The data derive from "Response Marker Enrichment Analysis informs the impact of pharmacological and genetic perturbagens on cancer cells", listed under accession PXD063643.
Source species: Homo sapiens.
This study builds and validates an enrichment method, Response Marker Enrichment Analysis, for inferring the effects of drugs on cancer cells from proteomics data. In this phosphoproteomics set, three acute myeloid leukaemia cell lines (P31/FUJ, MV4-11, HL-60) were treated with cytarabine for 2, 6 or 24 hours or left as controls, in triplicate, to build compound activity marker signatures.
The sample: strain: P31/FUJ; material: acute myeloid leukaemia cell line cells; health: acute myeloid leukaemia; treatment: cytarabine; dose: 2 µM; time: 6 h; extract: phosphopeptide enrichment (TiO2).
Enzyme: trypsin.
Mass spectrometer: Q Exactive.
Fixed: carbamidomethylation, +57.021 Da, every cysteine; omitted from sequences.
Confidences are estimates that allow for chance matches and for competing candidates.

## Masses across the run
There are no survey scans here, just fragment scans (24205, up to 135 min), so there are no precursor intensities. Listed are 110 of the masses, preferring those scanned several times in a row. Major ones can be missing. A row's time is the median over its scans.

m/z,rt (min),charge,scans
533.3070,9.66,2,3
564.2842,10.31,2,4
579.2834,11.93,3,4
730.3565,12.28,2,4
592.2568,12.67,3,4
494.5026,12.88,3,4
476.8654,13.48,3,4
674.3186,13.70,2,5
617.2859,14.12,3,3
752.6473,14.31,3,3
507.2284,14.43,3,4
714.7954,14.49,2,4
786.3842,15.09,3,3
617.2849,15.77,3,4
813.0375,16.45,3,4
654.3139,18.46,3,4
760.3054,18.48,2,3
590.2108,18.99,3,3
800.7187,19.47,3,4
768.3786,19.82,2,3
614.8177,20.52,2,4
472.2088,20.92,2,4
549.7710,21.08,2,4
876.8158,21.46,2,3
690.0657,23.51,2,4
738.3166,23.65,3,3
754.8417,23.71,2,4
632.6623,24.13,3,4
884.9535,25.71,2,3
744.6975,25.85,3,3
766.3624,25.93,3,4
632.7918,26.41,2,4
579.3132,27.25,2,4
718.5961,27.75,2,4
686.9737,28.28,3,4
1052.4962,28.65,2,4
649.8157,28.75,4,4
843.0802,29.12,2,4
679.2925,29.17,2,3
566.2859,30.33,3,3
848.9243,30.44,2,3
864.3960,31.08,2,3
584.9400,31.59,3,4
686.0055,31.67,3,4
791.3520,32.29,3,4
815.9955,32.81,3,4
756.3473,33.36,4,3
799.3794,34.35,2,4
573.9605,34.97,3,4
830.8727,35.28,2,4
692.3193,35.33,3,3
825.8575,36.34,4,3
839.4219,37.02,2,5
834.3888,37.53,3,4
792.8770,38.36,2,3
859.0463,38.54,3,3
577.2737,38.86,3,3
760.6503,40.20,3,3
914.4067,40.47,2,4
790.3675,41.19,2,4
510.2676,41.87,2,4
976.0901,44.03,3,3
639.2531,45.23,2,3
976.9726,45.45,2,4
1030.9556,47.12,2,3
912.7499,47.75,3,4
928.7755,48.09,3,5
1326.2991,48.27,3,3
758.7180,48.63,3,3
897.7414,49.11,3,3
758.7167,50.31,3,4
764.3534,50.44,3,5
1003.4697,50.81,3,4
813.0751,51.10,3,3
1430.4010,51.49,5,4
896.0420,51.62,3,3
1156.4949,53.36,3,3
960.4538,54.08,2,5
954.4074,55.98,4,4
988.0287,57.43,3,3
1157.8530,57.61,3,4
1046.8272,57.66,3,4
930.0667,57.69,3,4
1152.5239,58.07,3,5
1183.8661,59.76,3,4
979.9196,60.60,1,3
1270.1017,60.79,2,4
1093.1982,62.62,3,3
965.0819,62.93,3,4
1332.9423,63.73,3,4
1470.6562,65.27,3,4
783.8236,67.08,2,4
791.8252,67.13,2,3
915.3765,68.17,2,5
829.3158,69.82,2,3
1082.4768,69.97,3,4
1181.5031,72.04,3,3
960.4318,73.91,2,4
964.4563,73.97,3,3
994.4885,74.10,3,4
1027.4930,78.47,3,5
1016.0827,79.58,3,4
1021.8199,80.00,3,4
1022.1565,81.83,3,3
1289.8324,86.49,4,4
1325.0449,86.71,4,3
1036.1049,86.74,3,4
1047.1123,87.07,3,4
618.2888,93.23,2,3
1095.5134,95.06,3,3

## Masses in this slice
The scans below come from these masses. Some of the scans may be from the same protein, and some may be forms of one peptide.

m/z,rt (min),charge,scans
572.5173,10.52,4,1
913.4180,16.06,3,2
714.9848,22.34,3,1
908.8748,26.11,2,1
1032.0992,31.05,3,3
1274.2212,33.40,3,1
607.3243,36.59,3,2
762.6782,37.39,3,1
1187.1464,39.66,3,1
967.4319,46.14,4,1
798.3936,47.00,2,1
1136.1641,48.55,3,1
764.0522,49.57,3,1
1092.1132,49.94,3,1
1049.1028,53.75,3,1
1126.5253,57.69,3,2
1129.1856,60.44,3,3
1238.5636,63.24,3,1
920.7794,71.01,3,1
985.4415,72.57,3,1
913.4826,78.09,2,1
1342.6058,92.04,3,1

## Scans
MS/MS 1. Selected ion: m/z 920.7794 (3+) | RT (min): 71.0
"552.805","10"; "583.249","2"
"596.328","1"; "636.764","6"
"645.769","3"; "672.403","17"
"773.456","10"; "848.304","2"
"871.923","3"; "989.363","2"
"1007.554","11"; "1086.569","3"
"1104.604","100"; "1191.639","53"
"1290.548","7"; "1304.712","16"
Candidates, best first: unassigned

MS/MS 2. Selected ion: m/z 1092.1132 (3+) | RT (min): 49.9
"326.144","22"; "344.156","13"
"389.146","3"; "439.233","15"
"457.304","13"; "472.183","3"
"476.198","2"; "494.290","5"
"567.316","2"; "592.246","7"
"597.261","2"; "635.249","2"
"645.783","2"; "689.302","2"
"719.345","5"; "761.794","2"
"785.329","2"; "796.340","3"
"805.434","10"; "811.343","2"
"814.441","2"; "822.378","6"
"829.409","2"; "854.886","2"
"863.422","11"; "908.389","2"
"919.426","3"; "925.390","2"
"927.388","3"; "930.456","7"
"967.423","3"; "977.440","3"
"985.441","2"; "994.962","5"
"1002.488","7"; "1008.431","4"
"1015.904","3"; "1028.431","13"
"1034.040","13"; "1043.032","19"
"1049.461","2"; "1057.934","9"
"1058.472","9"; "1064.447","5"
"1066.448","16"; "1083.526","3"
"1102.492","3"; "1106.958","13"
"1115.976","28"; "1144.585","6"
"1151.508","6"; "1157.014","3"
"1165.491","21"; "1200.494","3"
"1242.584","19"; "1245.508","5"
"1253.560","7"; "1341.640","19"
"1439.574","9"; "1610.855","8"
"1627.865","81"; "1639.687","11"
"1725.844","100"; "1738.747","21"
Candidates, best first:
1) AKS(ph)PQPPVEEEDEHFDDTVVCLDTYNC (about even, 55%)
Peak assignments: y6 at 785.329; b5 at 592.246; b6 at 689.302; b17^2 at 1015.904; b18^2 at 1066.448; b19^2 at 1115.976; b20^2 at 1165.491; b21^2 at 1245.508; b18-NH3^2 at 1057.934; b19-H2O^2 at 1106.958

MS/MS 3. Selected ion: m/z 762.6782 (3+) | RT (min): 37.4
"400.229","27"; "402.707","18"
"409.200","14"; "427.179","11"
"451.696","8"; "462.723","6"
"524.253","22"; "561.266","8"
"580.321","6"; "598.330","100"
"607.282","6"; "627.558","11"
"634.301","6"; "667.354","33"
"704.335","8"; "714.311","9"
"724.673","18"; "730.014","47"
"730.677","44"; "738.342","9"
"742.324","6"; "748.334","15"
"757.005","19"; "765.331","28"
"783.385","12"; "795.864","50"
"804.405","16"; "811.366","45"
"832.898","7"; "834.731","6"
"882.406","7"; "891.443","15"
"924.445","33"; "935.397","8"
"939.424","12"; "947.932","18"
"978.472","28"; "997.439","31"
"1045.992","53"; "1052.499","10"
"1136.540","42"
Candidates, best first:
1) PPVDDTWLQSASSHS(ph)PTPQR (almost certain, 98%)
Peak assignments: y3 at 400.229; y5 at 598.330; y6 at 765.331; y7^2 at 451.696; y13^2 at 738.342; y16^2 at 939.424; b4 at 409.200; b7 at 811.366; b8 at 924.445; b9 at 1052.499; y5-H2O at 580.321; y6-H3PO4 at 667.354; y7-H3PO4 at 804.405; y7-H3PO4^2 at 402.707; y8-H3PO4 at 891.443; y9-H3PO4 at 978.472; y11-H3PO4 at 1136.540; y15-H3PO4^2 at 832.898; y17-H3PO4^2 at 947.932; y19-H3PO4^2 at 1045.992; b6-H2O at 607.282; b15-H3PO4^2 at 795.864; b17-NH3^2 at 935.397; precursor-H3PO4^3 at 730.014; precursor-NH3^3 at 757.005; int(PVDD) at 427.179; int(PVDDTW) at 714.311

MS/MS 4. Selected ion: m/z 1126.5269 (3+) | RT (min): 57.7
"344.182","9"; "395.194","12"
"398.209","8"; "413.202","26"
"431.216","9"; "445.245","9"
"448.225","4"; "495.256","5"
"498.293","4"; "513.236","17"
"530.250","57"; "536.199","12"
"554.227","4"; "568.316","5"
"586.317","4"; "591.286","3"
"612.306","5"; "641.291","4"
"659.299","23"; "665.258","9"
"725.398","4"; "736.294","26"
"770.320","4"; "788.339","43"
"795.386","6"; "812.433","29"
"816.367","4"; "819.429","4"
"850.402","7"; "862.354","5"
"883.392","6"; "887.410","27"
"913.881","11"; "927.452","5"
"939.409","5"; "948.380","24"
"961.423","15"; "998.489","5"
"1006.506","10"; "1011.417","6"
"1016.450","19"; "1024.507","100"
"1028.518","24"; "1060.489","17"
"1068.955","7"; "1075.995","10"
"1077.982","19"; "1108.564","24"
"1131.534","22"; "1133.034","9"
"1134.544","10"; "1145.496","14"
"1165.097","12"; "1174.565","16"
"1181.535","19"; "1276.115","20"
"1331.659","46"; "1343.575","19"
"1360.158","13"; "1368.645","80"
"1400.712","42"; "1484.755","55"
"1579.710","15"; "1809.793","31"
Candidates, best first:
1) IETSIGQSTVIIDLTEDS(ph)NEQPDSLVDHNK (highly likely, 95%)
2) IETSIGQSTVIIDLT(ph)EDSNEQPDSLVDHNK (less likely, 5%)
Too few site-determining ions to place the modification firmly.
Peak assignments (first sequence): y3 at 398.209; y4 at 513.236; y5 at 612.306; y6 at 725.398; y7 at 812.433; y8 at 927.452; y9 at 1024.507; y20^2 at 1181.535; b3 at 344.182; b4 at 431.216; y7-NH3 at 795.386; y9-H2O at 1006.506; y10-H2O at 1134.544; y14-H3PO4 at 1579.710; y16-H3PO4 at 1809.793; y19-H3PO4^2 at 1075.995; y23-H3PO4^2 at 1276.115; y25-H3PO4^2 at 1368.645; b4-H2O at 413.202

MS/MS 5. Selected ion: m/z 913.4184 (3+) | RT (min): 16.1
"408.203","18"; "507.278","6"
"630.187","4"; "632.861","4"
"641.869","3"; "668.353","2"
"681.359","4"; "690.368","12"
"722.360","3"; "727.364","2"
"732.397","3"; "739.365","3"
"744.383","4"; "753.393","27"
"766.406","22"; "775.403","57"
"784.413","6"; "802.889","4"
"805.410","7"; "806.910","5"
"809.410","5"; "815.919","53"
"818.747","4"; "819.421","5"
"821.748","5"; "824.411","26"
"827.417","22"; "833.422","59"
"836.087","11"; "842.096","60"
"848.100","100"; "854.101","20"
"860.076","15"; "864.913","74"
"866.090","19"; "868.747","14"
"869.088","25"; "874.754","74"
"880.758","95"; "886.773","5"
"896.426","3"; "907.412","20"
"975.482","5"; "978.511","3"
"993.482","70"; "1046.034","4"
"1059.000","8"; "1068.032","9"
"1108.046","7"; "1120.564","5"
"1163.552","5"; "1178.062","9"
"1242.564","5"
Candidates, best first:
1) ERPVQS(ph)LKTSRDTS(ph)PSSGSAVSSSK (about even, 50%)
2) ERPVQSLKTS(ph)RDTS(ph)PSSGSAVSSSK (less likely, 20%)
3) ERPVQSLKT(ph)SRDTS(ph)PSSGSAVSSSK (less likely, 10%)
Too few site-determining ions to place the modification firmly.
Peak assignments (first sequence): y4 at 408.203; y5 at 507.278; y8 at 722.360; y9 at 809.410; y10 at 896.426; y11 at 993.482; b12^2 at 739.365; y11-H2O at 975.482; y13-H3PO4 at 1163.552; y23-H3PO4^2 at 1178.062; b11-H3PO4^2 at 632.861; b12-H3PO4^2 at 690.368; b14-H3PO4^2 at 824.411; precursor-H3PO4^3 at 880.758; precursor-H2O^3 at 907.412

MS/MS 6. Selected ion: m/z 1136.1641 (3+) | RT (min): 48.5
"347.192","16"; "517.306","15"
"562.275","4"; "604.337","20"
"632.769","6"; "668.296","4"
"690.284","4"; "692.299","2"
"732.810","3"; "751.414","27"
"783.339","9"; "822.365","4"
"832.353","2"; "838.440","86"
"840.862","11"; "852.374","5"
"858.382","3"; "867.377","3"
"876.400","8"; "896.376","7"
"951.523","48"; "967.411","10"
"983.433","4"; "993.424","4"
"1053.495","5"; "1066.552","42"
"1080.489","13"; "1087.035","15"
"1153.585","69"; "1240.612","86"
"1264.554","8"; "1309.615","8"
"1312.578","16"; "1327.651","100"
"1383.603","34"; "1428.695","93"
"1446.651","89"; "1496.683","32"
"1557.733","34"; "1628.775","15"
Candidates, best first:
1) SLTDPSQESHTEAIS(ph)DAETSSSDISFSGIATR (almost certain, 99%)
Peak assignments: y5 at 517.306; y6 at 604.337; y7 at 751.414; y8 at 838.440; y9 at 951.523; y10 at 1066.552; y11 at 1153.585; y12 at 1240.612; y13 at 1327.651; y14 at 1428.695; y15 at 1557.733; y16 at 1628.775; b8 at 858.382; b12 at 1312.578; b13 at 1383.603; b13^2 at 692.299; b14 at 1496.683; b15^2 at 832.353; y28-H3PO4^2 at 1446.651; b16-H3PO4^2 at 840.862; b17-H3PO4^2 at 876.400

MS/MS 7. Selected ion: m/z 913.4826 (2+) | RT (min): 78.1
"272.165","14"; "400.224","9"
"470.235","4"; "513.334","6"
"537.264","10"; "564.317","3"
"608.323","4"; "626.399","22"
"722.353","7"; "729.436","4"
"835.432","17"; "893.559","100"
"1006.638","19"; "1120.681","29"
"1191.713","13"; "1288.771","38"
Candidates, best first:
1) (ac)-ASAVS(ph)PANLPAVLLQPR (more likely than not, 80%)
2) (ac)-AS(ph)AVSPANLPAVLLQPR (less likely, 10%)
Too few site-determining ions to place the modification firmly.
Peak assignments (first sequence): y3 at 400.224; y5 at 626.399; y8 at 893.559; y9 at 1006.638; y10 at 1120.681; y11 at 1191.713; y12 at 1288.771; b6-H3PO4 at 537.264; b8-H3PO4 at 722.353; b9-H3PO4 at 835.432

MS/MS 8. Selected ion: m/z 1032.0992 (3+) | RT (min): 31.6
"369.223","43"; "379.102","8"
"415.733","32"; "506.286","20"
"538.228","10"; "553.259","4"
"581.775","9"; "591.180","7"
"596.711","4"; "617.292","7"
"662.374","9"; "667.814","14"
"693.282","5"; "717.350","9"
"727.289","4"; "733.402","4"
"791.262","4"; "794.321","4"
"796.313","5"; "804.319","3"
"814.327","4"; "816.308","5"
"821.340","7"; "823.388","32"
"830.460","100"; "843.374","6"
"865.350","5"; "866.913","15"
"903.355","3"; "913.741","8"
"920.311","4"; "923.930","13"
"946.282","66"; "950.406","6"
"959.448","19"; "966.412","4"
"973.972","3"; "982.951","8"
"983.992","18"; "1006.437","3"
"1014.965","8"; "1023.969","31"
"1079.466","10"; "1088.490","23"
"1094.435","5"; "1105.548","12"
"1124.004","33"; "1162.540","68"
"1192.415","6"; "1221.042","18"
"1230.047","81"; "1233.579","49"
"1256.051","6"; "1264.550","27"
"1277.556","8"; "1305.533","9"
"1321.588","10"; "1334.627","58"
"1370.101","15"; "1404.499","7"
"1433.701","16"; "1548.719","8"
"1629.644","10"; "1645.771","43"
Candidates, best first:
1) AGEPNS(ph)PDAEEANSPDVTAGCDPAGVHPPR (almost certain, 99%)
Peak assignments: y3 at 369.223; y4 at 506.286; y6 at 662.374; y7 at 733.402; y8 at 830.460; y8^2 at 415.733; y10^2 at 553.259; y11 at 1162.540; y11^2 at 581.775; y12 at 1233.579; y12^2 at 617.292; y13 at 1334.627; y13^2 at 667.814; y14 at 1433.701; y14^2 at 717.350; y15 at 1548.719; y16 at 1645.771; y16^2 at 823.388; y17^2 at 866.913; y18^2 at 923.930; y19^2 at 959.448; y20^2 at 1023.969; y21^2 at 1088.490; y22^2 at 1124.004; y24^2 at 1230.047; y20-H2O^2 at 1014.965; y24-H2O^2 at 1221.042; y25-H3PO4^2 at 1264.550; y26-H3PO4^2 at 1321.588; y27-H3PO4^2 at 1370.101; b6-H3PO4 at 538.228; b9-H3PO4 at 821.340; int(PNS(ph)) at 379.102; int(PNS(ph)PD) at 591.180

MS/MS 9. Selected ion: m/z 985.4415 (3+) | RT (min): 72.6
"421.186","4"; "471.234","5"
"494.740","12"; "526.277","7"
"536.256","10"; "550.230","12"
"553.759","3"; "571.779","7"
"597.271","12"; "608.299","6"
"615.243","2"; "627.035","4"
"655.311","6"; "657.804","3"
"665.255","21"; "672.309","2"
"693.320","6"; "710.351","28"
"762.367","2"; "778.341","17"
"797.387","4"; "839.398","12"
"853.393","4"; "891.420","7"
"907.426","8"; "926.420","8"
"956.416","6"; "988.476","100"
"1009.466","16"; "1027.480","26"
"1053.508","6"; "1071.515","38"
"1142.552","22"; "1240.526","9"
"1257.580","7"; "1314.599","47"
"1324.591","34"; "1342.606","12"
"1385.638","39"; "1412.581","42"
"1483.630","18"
Candidates, best first:
1) PSPSPMIESTPM(ox)SIAGDAT(ph)PLLDEMDR (almost certain, 99%)
Peak assignments: y3 at 421.186; y4 at 550.230; y5 at 665.255; y6 at 778.341; y7 at 891.420; y8 at 988.476; y8^2 at 494.740; y10 at 1240.526; y12 at 1412.581; y13 at 1483.630; b6 at 597.271; b7 at 710.351; b8 at 839.398; b9 at 926.420; b10 at 1027.480; y9-H3PO4 at 1071.515; y9-H3PO4^2 at 536.256; y10-H3PO4 at 1142.552; y10-H3PO4^2 at 571.779; y11-H3PO4 at 1257.580; y12-H3PO4 at 1314.599; y12-H3PO4^2 at 657.804; y13-H3PO4 at 1385.638; y13-H3PO4^2 at 693.320; b10-H2O at 1009.466; int(PSPMIE) at 655.311

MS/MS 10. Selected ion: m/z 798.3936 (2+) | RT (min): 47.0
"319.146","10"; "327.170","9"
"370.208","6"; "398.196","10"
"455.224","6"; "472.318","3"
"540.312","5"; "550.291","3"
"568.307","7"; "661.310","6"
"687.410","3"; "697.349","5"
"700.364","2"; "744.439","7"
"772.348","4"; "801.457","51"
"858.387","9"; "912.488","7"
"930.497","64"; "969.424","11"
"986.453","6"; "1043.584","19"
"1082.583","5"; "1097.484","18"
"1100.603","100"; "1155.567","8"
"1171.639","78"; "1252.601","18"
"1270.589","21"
Candidates, best first:
1) S(ph)GSIAGLEGGSQLALR (more likely than not, 65%)
2) SGS(ph)IAGLEGGSQLALR (less likely, 35%)
Too few site-determining ions to place the modification firmly.
Peak assignments (first sequence): y4 at 472.318; y6 at 687.410; y7 at 744.439; y8 at 801.457; y9 at 930.497; y10 at 1043.584; y11 at 1100.603; y12 at 1171.639; y9-H2O at 912.488; y11-H2O at 1082.583; b4-H3PO4 at 327.170; b5-H3PO4 at 398.196; b6-H3PO4 at 455.224; b7-H3PO4 at 568.307; b8-H3PO4 at 697.349

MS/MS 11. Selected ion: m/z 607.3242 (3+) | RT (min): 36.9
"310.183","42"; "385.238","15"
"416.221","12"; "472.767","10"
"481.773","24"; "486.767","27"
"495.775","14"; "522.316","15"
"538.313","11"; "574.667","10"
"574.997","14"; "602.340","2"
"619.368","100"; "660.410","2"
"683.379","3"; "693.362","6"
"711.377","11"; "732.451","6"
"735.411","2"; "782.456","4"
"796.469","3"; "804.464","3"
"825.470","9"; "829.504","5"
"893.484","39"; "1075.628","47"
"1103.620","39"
Candidates, best first: no confident match

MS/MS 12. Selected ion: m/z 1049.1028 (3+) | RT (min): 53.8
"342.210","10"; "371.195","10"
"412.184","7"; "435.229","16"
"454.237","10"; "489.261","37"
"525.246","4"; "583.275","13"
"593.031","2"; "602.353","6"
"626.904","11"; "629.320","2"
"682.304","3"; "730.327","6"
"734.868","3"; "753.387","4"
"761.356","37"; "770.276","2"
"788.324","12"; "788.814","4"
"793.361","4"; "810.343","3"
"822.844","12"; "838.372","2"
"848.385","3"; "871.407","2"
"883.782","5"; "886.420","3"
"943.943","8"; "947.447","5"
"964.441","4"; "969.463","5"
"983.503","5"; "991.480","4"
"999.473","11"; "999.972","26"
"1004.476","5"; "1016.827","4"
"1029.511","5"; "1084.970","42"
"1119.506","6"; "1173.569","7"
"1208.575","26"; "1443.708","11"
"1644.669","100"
Candidates, best first: no confident match

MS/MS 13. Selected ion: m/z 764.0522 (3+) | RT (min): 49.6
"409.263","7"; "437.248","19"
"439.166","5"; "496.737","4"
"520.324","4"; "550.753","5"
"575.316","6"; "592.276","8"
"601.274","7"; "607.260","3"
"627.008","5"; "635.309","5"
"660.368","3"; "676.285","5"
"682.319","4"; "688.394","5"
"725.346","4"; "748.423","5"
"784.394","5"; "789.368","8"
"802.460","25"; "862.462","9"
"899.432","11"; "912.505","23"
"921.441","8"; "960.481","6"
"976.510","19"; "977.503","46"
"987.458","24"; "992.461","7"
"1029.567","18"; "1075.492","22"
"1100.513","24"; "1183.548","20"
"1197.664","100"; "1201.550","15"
Candidates, best first:
1) TRT(ph)PASINATPANINLADLTR (more likely than not, 80%)
2) T(ph)RTPASINATPANINLADLTR (less likely, 5%)
Too few site-determining ions to place the modification firmly.
Peak assignments (first sequence): y5 at 575.316; y6 at 688.394; y9 at 1029.567; y11 at 1197.664; b3 at 439.166; b5 at 607.260; b9 at 992.461; b9^2 at 496.737; b6-H2O at 676.285; b7-H2O at 789.368; b10-H2O at 1075.492

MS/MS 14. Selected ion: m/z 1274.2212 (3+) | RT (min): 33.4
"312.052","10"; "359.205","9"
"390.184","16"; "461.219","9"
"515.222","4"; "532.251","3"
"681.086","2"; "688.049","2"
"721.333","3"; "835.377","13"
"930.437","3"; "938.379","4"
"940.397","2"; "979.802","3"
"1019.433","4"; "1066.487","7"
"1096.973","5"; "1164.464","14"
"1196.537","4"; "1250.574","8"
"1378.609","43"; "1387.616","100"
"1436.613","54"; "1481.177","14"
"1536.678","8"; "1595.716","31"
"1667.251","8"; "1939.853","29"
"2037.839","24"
Candidates, best first:
1) NFQAATESVPNSGNIHN(deam)GSLEQTEEPET(ph)SSHSPSR selected as M+1 (about even, 50%)
Peak assignments: y3 at 359.205; y8 at 938.379; y10 at 1164.464; y18 at 2037.839; y18^2 at 1019.433; y26^2 at 1436.613; b3 at 390.184; b4 at 461.219; b5 at 532.251; y10-H3PO4 at 1066.487; y18-H3PO4 at 1939.853; y26-H3PO4^2 at 1387.616; y30-H3PO4^2 at 1595.716; b5-NH3 at 515.222; b9-H2O at 930.437

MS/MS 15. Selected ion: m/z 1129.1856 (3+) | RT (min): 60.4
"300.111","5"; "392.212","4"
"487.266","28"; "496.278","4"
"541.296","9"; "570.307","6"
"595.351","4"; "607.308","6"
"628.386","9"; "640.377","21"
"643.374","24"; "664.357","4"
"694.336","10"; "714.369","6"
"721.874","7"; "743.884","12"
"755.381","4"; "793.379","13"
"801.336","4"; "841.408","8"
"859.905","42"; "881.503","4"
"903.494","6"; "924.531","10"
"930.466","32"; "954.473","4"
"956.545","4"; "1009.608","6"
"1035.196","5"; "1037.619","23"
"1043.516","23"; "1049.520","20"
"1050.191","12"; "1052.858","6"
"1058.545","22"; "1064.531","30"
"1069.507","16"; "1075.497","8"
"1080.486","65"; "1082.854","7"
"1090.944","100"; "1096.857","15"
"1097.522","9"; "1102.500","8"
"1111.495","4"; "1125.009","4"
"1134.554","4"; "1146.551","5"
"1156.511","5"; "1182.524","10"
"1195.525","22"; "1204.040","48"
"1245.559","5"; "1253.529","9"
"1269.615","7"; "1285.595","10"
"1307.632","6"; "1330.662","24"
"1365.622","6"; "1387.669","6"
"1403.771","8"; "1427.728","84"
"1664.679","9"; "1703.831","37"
Candidates, best first: not identified

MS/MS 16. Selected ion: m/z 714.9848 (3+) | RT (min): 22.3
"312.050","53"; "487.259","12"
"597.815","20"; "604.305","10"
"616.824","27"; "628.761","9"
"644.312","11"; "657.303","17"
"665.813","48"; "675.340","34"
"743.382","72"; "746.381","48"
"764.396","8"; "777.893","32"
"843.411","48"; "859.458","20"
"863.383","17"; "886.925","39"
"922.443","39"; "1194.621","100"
Candidates, best first:
1) NSASMS(ph)PGHPTHLAAAASAER (almost certain, 99%)
Peak assignments: y6 at 604.305; y7 at 675.340; y8 at 746.381; y9 at 859.458; y12 at 1194.621; y12^2 at 597.815; y15^2 at 743.382; y16-H3PO4^2 at 777.893; y17-H3PO4^2 at 843.411; y18-H3PO4^2 at 886.925; y19-H3PO4^2 at 922.443

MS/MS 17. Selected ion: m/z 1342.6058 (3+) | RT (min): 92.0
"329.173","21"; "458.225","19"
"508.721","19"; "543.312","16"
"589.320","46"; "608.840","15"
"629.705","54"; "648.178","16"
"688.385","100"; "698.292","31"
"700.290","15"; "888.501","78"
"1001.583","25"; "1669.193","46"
Candidates, best first:
1) LNTLEPLEDQDLPMNELDES(ph)EEEEMITVVLEEAK selected as M+1 (less likely, 35%)
2) LNT(ph)LEPLEDQDLPMNELDESEEEEMITVVLEEAK selected as M+1 (less likely, 20%)
Too few site-determining ions to place the modification firmly.
Peak assignments (first sequence): y5 at 589.320; y6 at 688.385; y8 at 888.501; y9 at 1001.583; y4-H2O at 458.225

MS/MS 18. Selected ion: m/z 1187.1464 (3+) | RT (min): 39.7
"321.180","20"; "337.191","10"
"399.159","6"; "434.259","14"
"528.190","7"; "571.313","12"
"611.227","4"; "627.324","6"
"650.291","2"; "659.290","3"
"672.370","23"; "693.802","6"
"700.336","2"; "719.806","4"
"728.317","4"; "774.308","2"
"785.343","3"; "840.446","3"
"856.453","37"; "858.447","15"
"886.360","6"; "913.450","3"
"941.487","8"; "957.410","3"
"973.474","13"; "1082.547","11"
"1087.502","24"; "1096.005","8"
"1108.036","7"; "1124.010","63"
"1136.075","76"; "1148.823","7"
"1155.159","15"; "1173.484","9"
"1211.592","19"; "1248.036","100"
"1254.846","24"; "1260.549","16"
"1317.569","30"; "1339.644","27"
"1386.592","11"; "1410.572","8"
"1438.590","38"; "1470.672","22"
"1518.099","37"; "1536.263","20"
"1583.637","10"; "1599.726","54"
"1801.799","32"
Candidates, best first:
1) IALESEGRPEEQMESDNCS(ph)GGDDDWTHLSSK (almost certain, 98%)
Peak assignments: y3 at 321.180; y4 at 434.259; y5 at 571.313; y6 at 672.370; y7 at 858.447; y8 at 973.474; y11 at 1260.549; y12 at 1317.569; y12^2 at 659.290; b8 at 856.453; b10 at 1082.547; b11 at 1211.592; b12 at 1339.644; b13 at 1470.672; b14 at 1599.726; b16 at 1801.799; y7-H2O at 840.446; y12-H2O^2 at 650.291; y13-H3PO4 at 1386.592; y13-H3PO4^2 at 693.802; y27-H3PO4^2 at 1518.099

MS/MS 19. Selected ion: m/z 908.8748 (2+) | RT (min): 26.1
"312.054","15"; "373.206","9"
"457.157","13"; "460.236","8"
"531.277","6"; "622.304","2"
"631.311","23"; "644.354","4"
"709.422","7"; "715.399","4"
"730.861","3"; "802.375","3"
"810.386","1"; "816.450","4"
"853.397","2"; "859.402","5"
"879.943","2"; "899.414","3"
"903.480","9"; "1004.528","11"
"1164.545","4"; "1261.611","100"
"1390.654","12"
Candidates, best first:
1) TIGS(ph)TY(ph)M(ox)AVSGLSPEK (less likely, 10%)
2) TIGS(ph)T(ph)YM(ox)AVSGLSPEK (less likely, 5%)
3) TIGST(ph)Y(ph)M(ox)AVSGLSPEK (less likely, 5%)
4) T(ph)IGS(ph)TYM(ox)AVSGLSPEK (less likely, 5%)
Too few site-determining ions to place the modification firmly.
Peak assignments (first sequence): y3 at 373.206; y4 at 460.236; y8 at 816.450

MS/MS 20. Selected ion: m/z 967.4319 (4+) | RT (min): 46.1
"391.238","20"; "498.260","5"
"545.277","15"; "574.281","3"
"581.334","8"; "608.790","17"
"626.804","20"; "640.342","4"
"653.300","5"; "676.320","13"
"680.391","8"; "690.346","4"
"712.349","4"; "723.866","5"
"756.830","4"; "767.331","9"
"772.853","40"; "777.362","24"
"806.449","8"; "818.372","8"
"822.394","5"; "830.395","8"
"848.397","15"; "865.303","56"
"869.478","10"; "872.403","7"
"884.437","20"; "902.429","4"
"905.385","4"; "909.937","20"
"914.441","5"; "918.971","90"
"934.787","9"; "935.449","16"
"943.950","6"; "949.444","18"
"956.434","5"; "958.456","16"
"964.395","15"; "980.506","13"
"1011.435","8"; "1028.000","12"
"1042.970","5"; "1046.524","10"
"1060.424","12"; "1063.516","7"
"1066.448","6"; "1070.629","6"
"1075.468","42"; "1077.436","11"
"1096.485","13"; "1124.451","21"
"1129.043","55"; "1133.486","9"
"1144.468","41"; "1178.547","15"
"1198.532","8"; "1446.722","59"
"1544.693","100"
Candidates, best first:
1) (pyro)-QHS(ph)NPGHAGPFPVVSVHNTTINPTS(ph)PTTATMANANR (less likely, 35%)
2) (pyro)-QHS(ph)NPGHAGPFPVVSVHNTTINPTSPT(ph)TATMANANR (less likely, 20%)
3) (pyro)-QHSNPGHAGPFPVVS(ph)VHNTTINPTS(ph)PTTATMANANR (less likely, 10%)
4) (pyro)-QHSNPGHAGPFPVVS(ph)VHNTTINPTSPT(ph)TATMANANR (less likely, 5%)
Too few site-determining ions to place the modification firmly.
Peak assignments (first sequence): y5 at 545.277; y6 at 676.320; y7 at 777.362; y8 at 848.397; y9 at 949.444; y11^2 at 574.281; y14^2 at 756.830; y8-H2O at 830.395; y12-H3PO4^2 at 608.790; b18-H3PO4^2 at 914.441; b22-H3PO4^2 at 1129.043

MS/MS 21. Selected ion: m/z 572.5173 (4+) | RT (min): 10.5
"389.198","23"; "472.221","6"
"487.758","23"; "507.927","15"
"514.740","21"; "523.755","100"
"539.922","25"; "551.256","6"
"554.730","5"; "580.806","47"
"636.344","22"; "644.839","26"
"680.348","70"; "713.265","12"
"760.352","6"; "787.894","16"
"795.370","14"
Candidates, best first:
1) RYS(ph)PESQAQSVHHQRPGSR (more likely than not, 75%)
2) RY(ph)SPESQAQSVHHQRPGSR (less likely, 15%)
Too few site-determining ions to place the modification firmly.
Peak assignments (first sequence): y8^2 at 487.758; y10^2 at 580.806; y11^2 at 644.839; y12^2 at 680.348; y14^2 at 787.894; b5 at 713.265; b3-H3PO4 at 389.198

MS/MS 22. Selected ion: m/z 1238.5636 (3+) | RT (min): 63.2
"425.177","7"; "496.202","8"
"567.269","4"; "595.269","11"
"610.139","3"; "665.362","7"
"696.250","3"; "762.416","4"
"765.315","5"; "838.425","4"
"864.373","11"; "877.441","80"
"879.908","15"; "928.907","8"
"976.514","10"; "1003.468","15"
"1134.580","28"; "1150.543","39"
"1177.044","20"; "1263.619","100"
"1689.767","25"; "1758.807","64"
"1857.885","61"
Candidates, best first:
1) GTNVMVTHYFLPPDDAVPS(ph)DDDLGTVPDYNQLK (highly likely, 90%)
Peak assignments: y5 at 665.362; y7 at 877.441; y8 at 976.514; y10 at 1134.580; y16^2 at 928.907; b9 at 1003.468; b10 at 1150.543; b11 at 1263.619; b16 at 1758.807; b16^2 at 879.908; b17 at 1857.885; y22-H3PO4^2 at 1177.044; int(PPDDA) at 496.202; int(PPDDAV) at 595.269; int(PS(ph)DDD) at 610.139

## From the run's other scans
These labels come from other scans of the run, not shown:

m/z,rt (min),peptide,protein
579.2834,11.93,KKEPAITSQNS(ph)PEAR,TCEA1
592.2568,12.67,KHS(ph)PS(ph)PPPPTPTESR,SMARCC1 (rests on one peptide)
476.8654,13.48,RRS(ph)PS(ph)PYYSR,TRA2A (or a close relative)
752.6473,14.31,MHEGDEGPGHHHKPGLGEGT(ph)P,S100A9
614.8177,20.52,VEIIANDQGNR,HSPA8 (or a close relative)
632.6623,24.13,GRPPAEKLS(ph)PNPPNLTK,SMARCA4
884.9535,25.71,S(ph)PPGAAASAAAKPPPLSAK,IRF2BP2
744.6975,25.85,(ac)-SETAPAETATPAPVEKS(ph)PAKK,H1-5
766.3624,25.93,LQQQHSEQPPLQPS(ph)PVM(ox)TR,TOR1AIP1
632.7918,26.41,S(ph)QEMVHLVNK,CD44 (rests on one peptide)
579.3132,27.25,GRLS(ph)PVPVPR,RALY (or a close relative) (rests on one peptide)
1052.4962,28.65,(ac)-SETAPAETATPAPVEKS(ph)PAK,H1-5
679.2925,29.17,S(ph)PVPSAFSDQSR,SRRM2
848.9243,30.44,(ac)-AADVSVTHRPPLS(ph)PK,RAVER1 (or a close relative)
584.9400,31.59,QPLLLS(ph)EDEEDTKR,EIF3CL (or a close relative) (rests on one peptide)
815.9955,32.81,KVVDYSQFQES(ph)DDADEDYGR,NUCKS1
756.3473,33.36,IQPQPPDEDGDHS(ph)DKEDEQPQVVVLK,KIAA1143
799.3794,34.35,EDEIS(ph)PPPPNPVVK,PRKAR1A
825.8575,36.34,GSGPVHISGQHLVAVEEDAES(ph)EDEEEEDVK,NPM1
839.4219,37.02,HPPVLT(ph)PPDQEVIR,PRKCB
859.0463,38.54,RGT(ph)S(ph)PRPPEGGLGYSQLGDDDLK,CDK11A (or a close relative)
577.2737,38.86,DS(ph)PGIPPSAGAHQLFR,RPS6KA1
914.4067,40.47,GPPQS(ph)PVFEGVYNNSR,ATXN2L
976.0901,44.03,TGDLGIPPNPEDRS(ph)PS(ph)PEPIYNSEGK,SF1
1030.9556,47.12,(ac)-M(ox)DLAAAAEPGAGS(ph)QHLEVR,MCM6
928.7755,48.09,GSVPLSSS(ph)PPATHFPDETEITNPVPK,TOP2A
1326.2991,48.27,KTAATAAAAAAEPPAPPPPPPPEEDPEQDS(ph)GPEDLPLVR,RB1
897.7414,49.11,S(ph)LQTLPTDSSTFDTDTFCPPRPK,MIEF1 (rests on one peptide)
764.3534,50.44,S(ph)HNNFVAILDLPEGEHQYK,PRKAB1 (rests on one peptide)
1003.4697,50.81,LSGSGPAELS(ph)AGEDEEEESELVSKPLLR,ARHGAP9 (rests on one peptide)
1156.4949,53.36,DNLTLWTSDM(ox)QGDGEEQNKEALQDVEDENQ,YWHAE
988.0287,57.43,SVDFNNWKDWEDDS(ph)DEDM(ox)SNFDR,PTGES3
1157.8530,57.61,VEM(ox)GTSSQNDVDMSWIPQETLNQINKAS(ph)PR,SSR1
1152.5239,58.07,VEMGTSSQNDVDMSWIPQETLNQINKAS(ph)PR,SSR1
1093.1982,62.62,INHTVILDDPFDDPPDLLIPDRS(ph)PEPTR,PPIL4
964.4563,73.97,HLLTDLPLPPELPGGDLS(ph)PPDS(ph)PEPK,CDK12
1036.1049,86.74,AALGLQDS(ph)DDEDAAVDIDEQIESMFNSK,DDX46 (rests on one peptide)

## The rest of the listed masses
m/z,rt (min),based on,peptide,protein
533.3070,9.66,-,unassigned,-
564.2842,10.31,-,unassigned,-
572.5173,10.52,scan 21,RYS(ph)PESQAQSVHHQRPGSR (site uncertain),NCOR1
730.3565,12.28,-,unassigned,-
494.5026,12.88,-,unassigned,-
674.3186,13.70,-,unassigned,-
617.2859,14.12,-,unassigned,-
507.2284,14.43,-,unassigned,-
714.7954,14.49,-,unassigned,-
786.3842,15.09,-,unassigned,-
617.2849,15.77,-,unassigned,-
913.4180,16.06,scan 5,ERPVQS(ph)LKTSRDTS(ph)PSSGSAVSSSK (uncertain),"PPHLN1, if the peptide is right"
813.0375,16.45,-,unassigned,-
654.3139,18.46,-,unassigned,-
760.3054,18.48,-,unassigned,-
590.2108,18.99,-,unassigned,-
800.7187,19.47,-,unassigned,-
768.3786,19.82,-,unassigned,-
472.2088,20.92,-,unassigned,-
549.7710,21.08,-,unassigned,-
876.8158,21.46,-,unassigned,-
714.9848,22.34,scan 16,NSASMS(ph)PGHPTHLAAAASAER,NCOR1
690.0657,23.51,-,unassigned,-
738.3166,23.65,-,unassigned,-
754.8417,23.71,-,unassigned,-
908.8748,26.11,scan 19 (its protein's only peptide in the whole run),TIGS(ph)TY(ph)M(ox)AVSGLSPEK (only a guess),"ADCY8, if the peptide is right (rests on one peptide)"
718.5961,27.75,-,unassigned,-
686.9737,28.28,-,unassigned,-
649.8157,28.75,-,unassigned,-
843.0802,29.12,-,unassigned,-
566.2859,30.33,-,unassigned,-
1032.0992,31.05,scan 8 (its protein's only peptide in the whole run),AGEPNS(ph)PDAEEANSPDVTAGCDPAGVHPPR,NSUN2 (rests on one peptide)
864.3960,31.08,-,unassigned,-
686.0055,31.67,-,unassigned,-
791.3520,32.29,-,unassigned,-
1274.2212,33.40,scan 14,NFQAATESVPNSGNIHN(deam)GSLEQTEEPET(ph)SSHSPSR selected as M+1 (uncertain),"FAM193A, if the peptide is right"
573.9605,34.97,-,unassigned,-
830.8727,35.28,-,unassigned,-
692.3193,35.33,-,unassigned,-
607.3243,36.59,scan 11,unassigned,-
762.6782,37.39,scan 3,PPVDDTWLQSASSHS(ph)PTPQR,DNM2
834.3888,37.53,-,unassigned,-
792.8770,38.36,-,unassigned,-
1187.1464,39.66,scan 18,IALESEGRPEEQMESDNCS(ph)GGDDDWTHLSSK,SQSTM1
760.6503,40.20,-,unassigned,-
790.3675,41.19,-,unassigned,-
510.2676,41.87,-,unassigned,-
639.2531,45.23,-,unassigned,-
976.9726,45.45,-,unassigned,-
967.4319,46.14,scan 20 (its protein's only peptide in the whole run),(pyro)-QHS(ph)NPGHAGPFPVVSVHNTTINPTS(ph)PTTATMANANR (only a guess),"TRIM33, if the peptide is right (rests on one peptide)"
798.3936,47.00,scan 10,S(ph)GSIAGLEGGSQLALR (site uncertain),MYO18A
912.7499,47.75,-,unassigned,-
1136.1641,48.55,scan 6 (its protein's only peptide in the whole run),SLTDPSQESHTEAIS(ph)DAETSSSDISFSGIATR,DNTTIP2 (rests on one peptide)
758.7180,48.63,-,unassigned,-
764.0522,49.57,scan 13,TRT(ph)PASINATPANINLADLTR (site uncertain),SUPT6H
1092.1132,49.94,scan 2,AKS(ph)PQPPVEEEDEHFDDTVVCLDTYNC (uncertain),"HNRNPU, if the peptide is right"
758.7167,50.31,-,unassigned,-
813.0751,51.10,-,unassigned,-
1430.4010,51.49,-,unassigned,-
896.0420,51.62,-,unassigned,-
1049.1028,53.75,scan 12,unassigned,-
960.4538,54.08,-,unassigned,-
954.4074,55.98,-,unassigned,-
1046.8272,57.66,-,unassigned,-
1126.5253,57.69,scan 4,IETSIGQSTVIIDLTEDS(ph)NEQPDSLVDHNK (site uncertain),CHAF1A
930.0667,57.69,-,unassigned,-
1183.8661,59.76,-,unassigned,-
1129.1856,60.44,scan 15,unassigned,-
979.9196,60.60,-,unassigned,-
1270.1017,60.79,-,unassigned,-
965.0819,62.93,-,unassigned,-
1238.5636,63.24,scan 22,GTNVMVTHYFLPPDDAVPS(ph)DDDLGTVPDYNQLK,HCFC1
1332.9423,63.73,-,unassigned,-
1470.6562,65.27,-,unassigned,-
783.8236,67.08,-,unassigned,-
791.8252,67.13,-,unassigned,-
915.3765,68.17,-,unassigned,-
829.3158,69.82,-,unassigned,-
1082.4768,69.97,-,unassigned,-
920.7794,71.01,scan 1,unassigned,-
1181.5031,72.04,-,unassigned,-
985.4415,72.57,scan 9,PSPSPMIESTPM(ox)SIAGDAT(ph)PLLDEMDR,SUPT6H
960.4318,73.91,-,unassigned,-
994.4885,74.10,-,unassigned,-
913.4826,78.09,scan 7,(ac)-ASAVS(ph)PANLPAVLLQPR (site uncertain),HCFC1
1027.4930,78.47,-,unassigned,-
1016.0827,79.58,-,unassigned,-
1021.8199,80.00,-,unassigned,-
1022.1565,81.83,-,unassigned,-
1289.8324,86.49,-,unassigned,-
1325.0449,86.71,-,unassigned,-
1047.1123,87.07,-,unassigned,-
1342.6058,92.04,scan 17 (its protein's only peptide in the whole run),LNTLEPLEDQDLPMNELDES(ph)EEEEMITVVLEEAK selected as M+1 (only a guess),"LTV1, if the peptide is right (rests on one peptide)"
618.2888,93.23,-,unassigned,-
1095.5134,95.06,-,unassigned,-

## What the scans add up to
- Scans 7 and 22: 2 peptides of Host cell factor 1 (HCFC1, P51610). These scans cover residues 2-18 and 1820-1852 of its 2035 residues.
- Scans 9 and 13: 2 peptides of Transcription elongation factor SPT6 (SUPT6H, Q7KZ85). These scans cover residues 1530-1550 and 1700-1726 of its 1726 residues.
- Scans 16 and 21: 2 peptides of Nuclear receptor corepressor 1 (NCOR1, O75376). These scans cover residues 1694-1714 and 2100-2118 of its 2440 residues.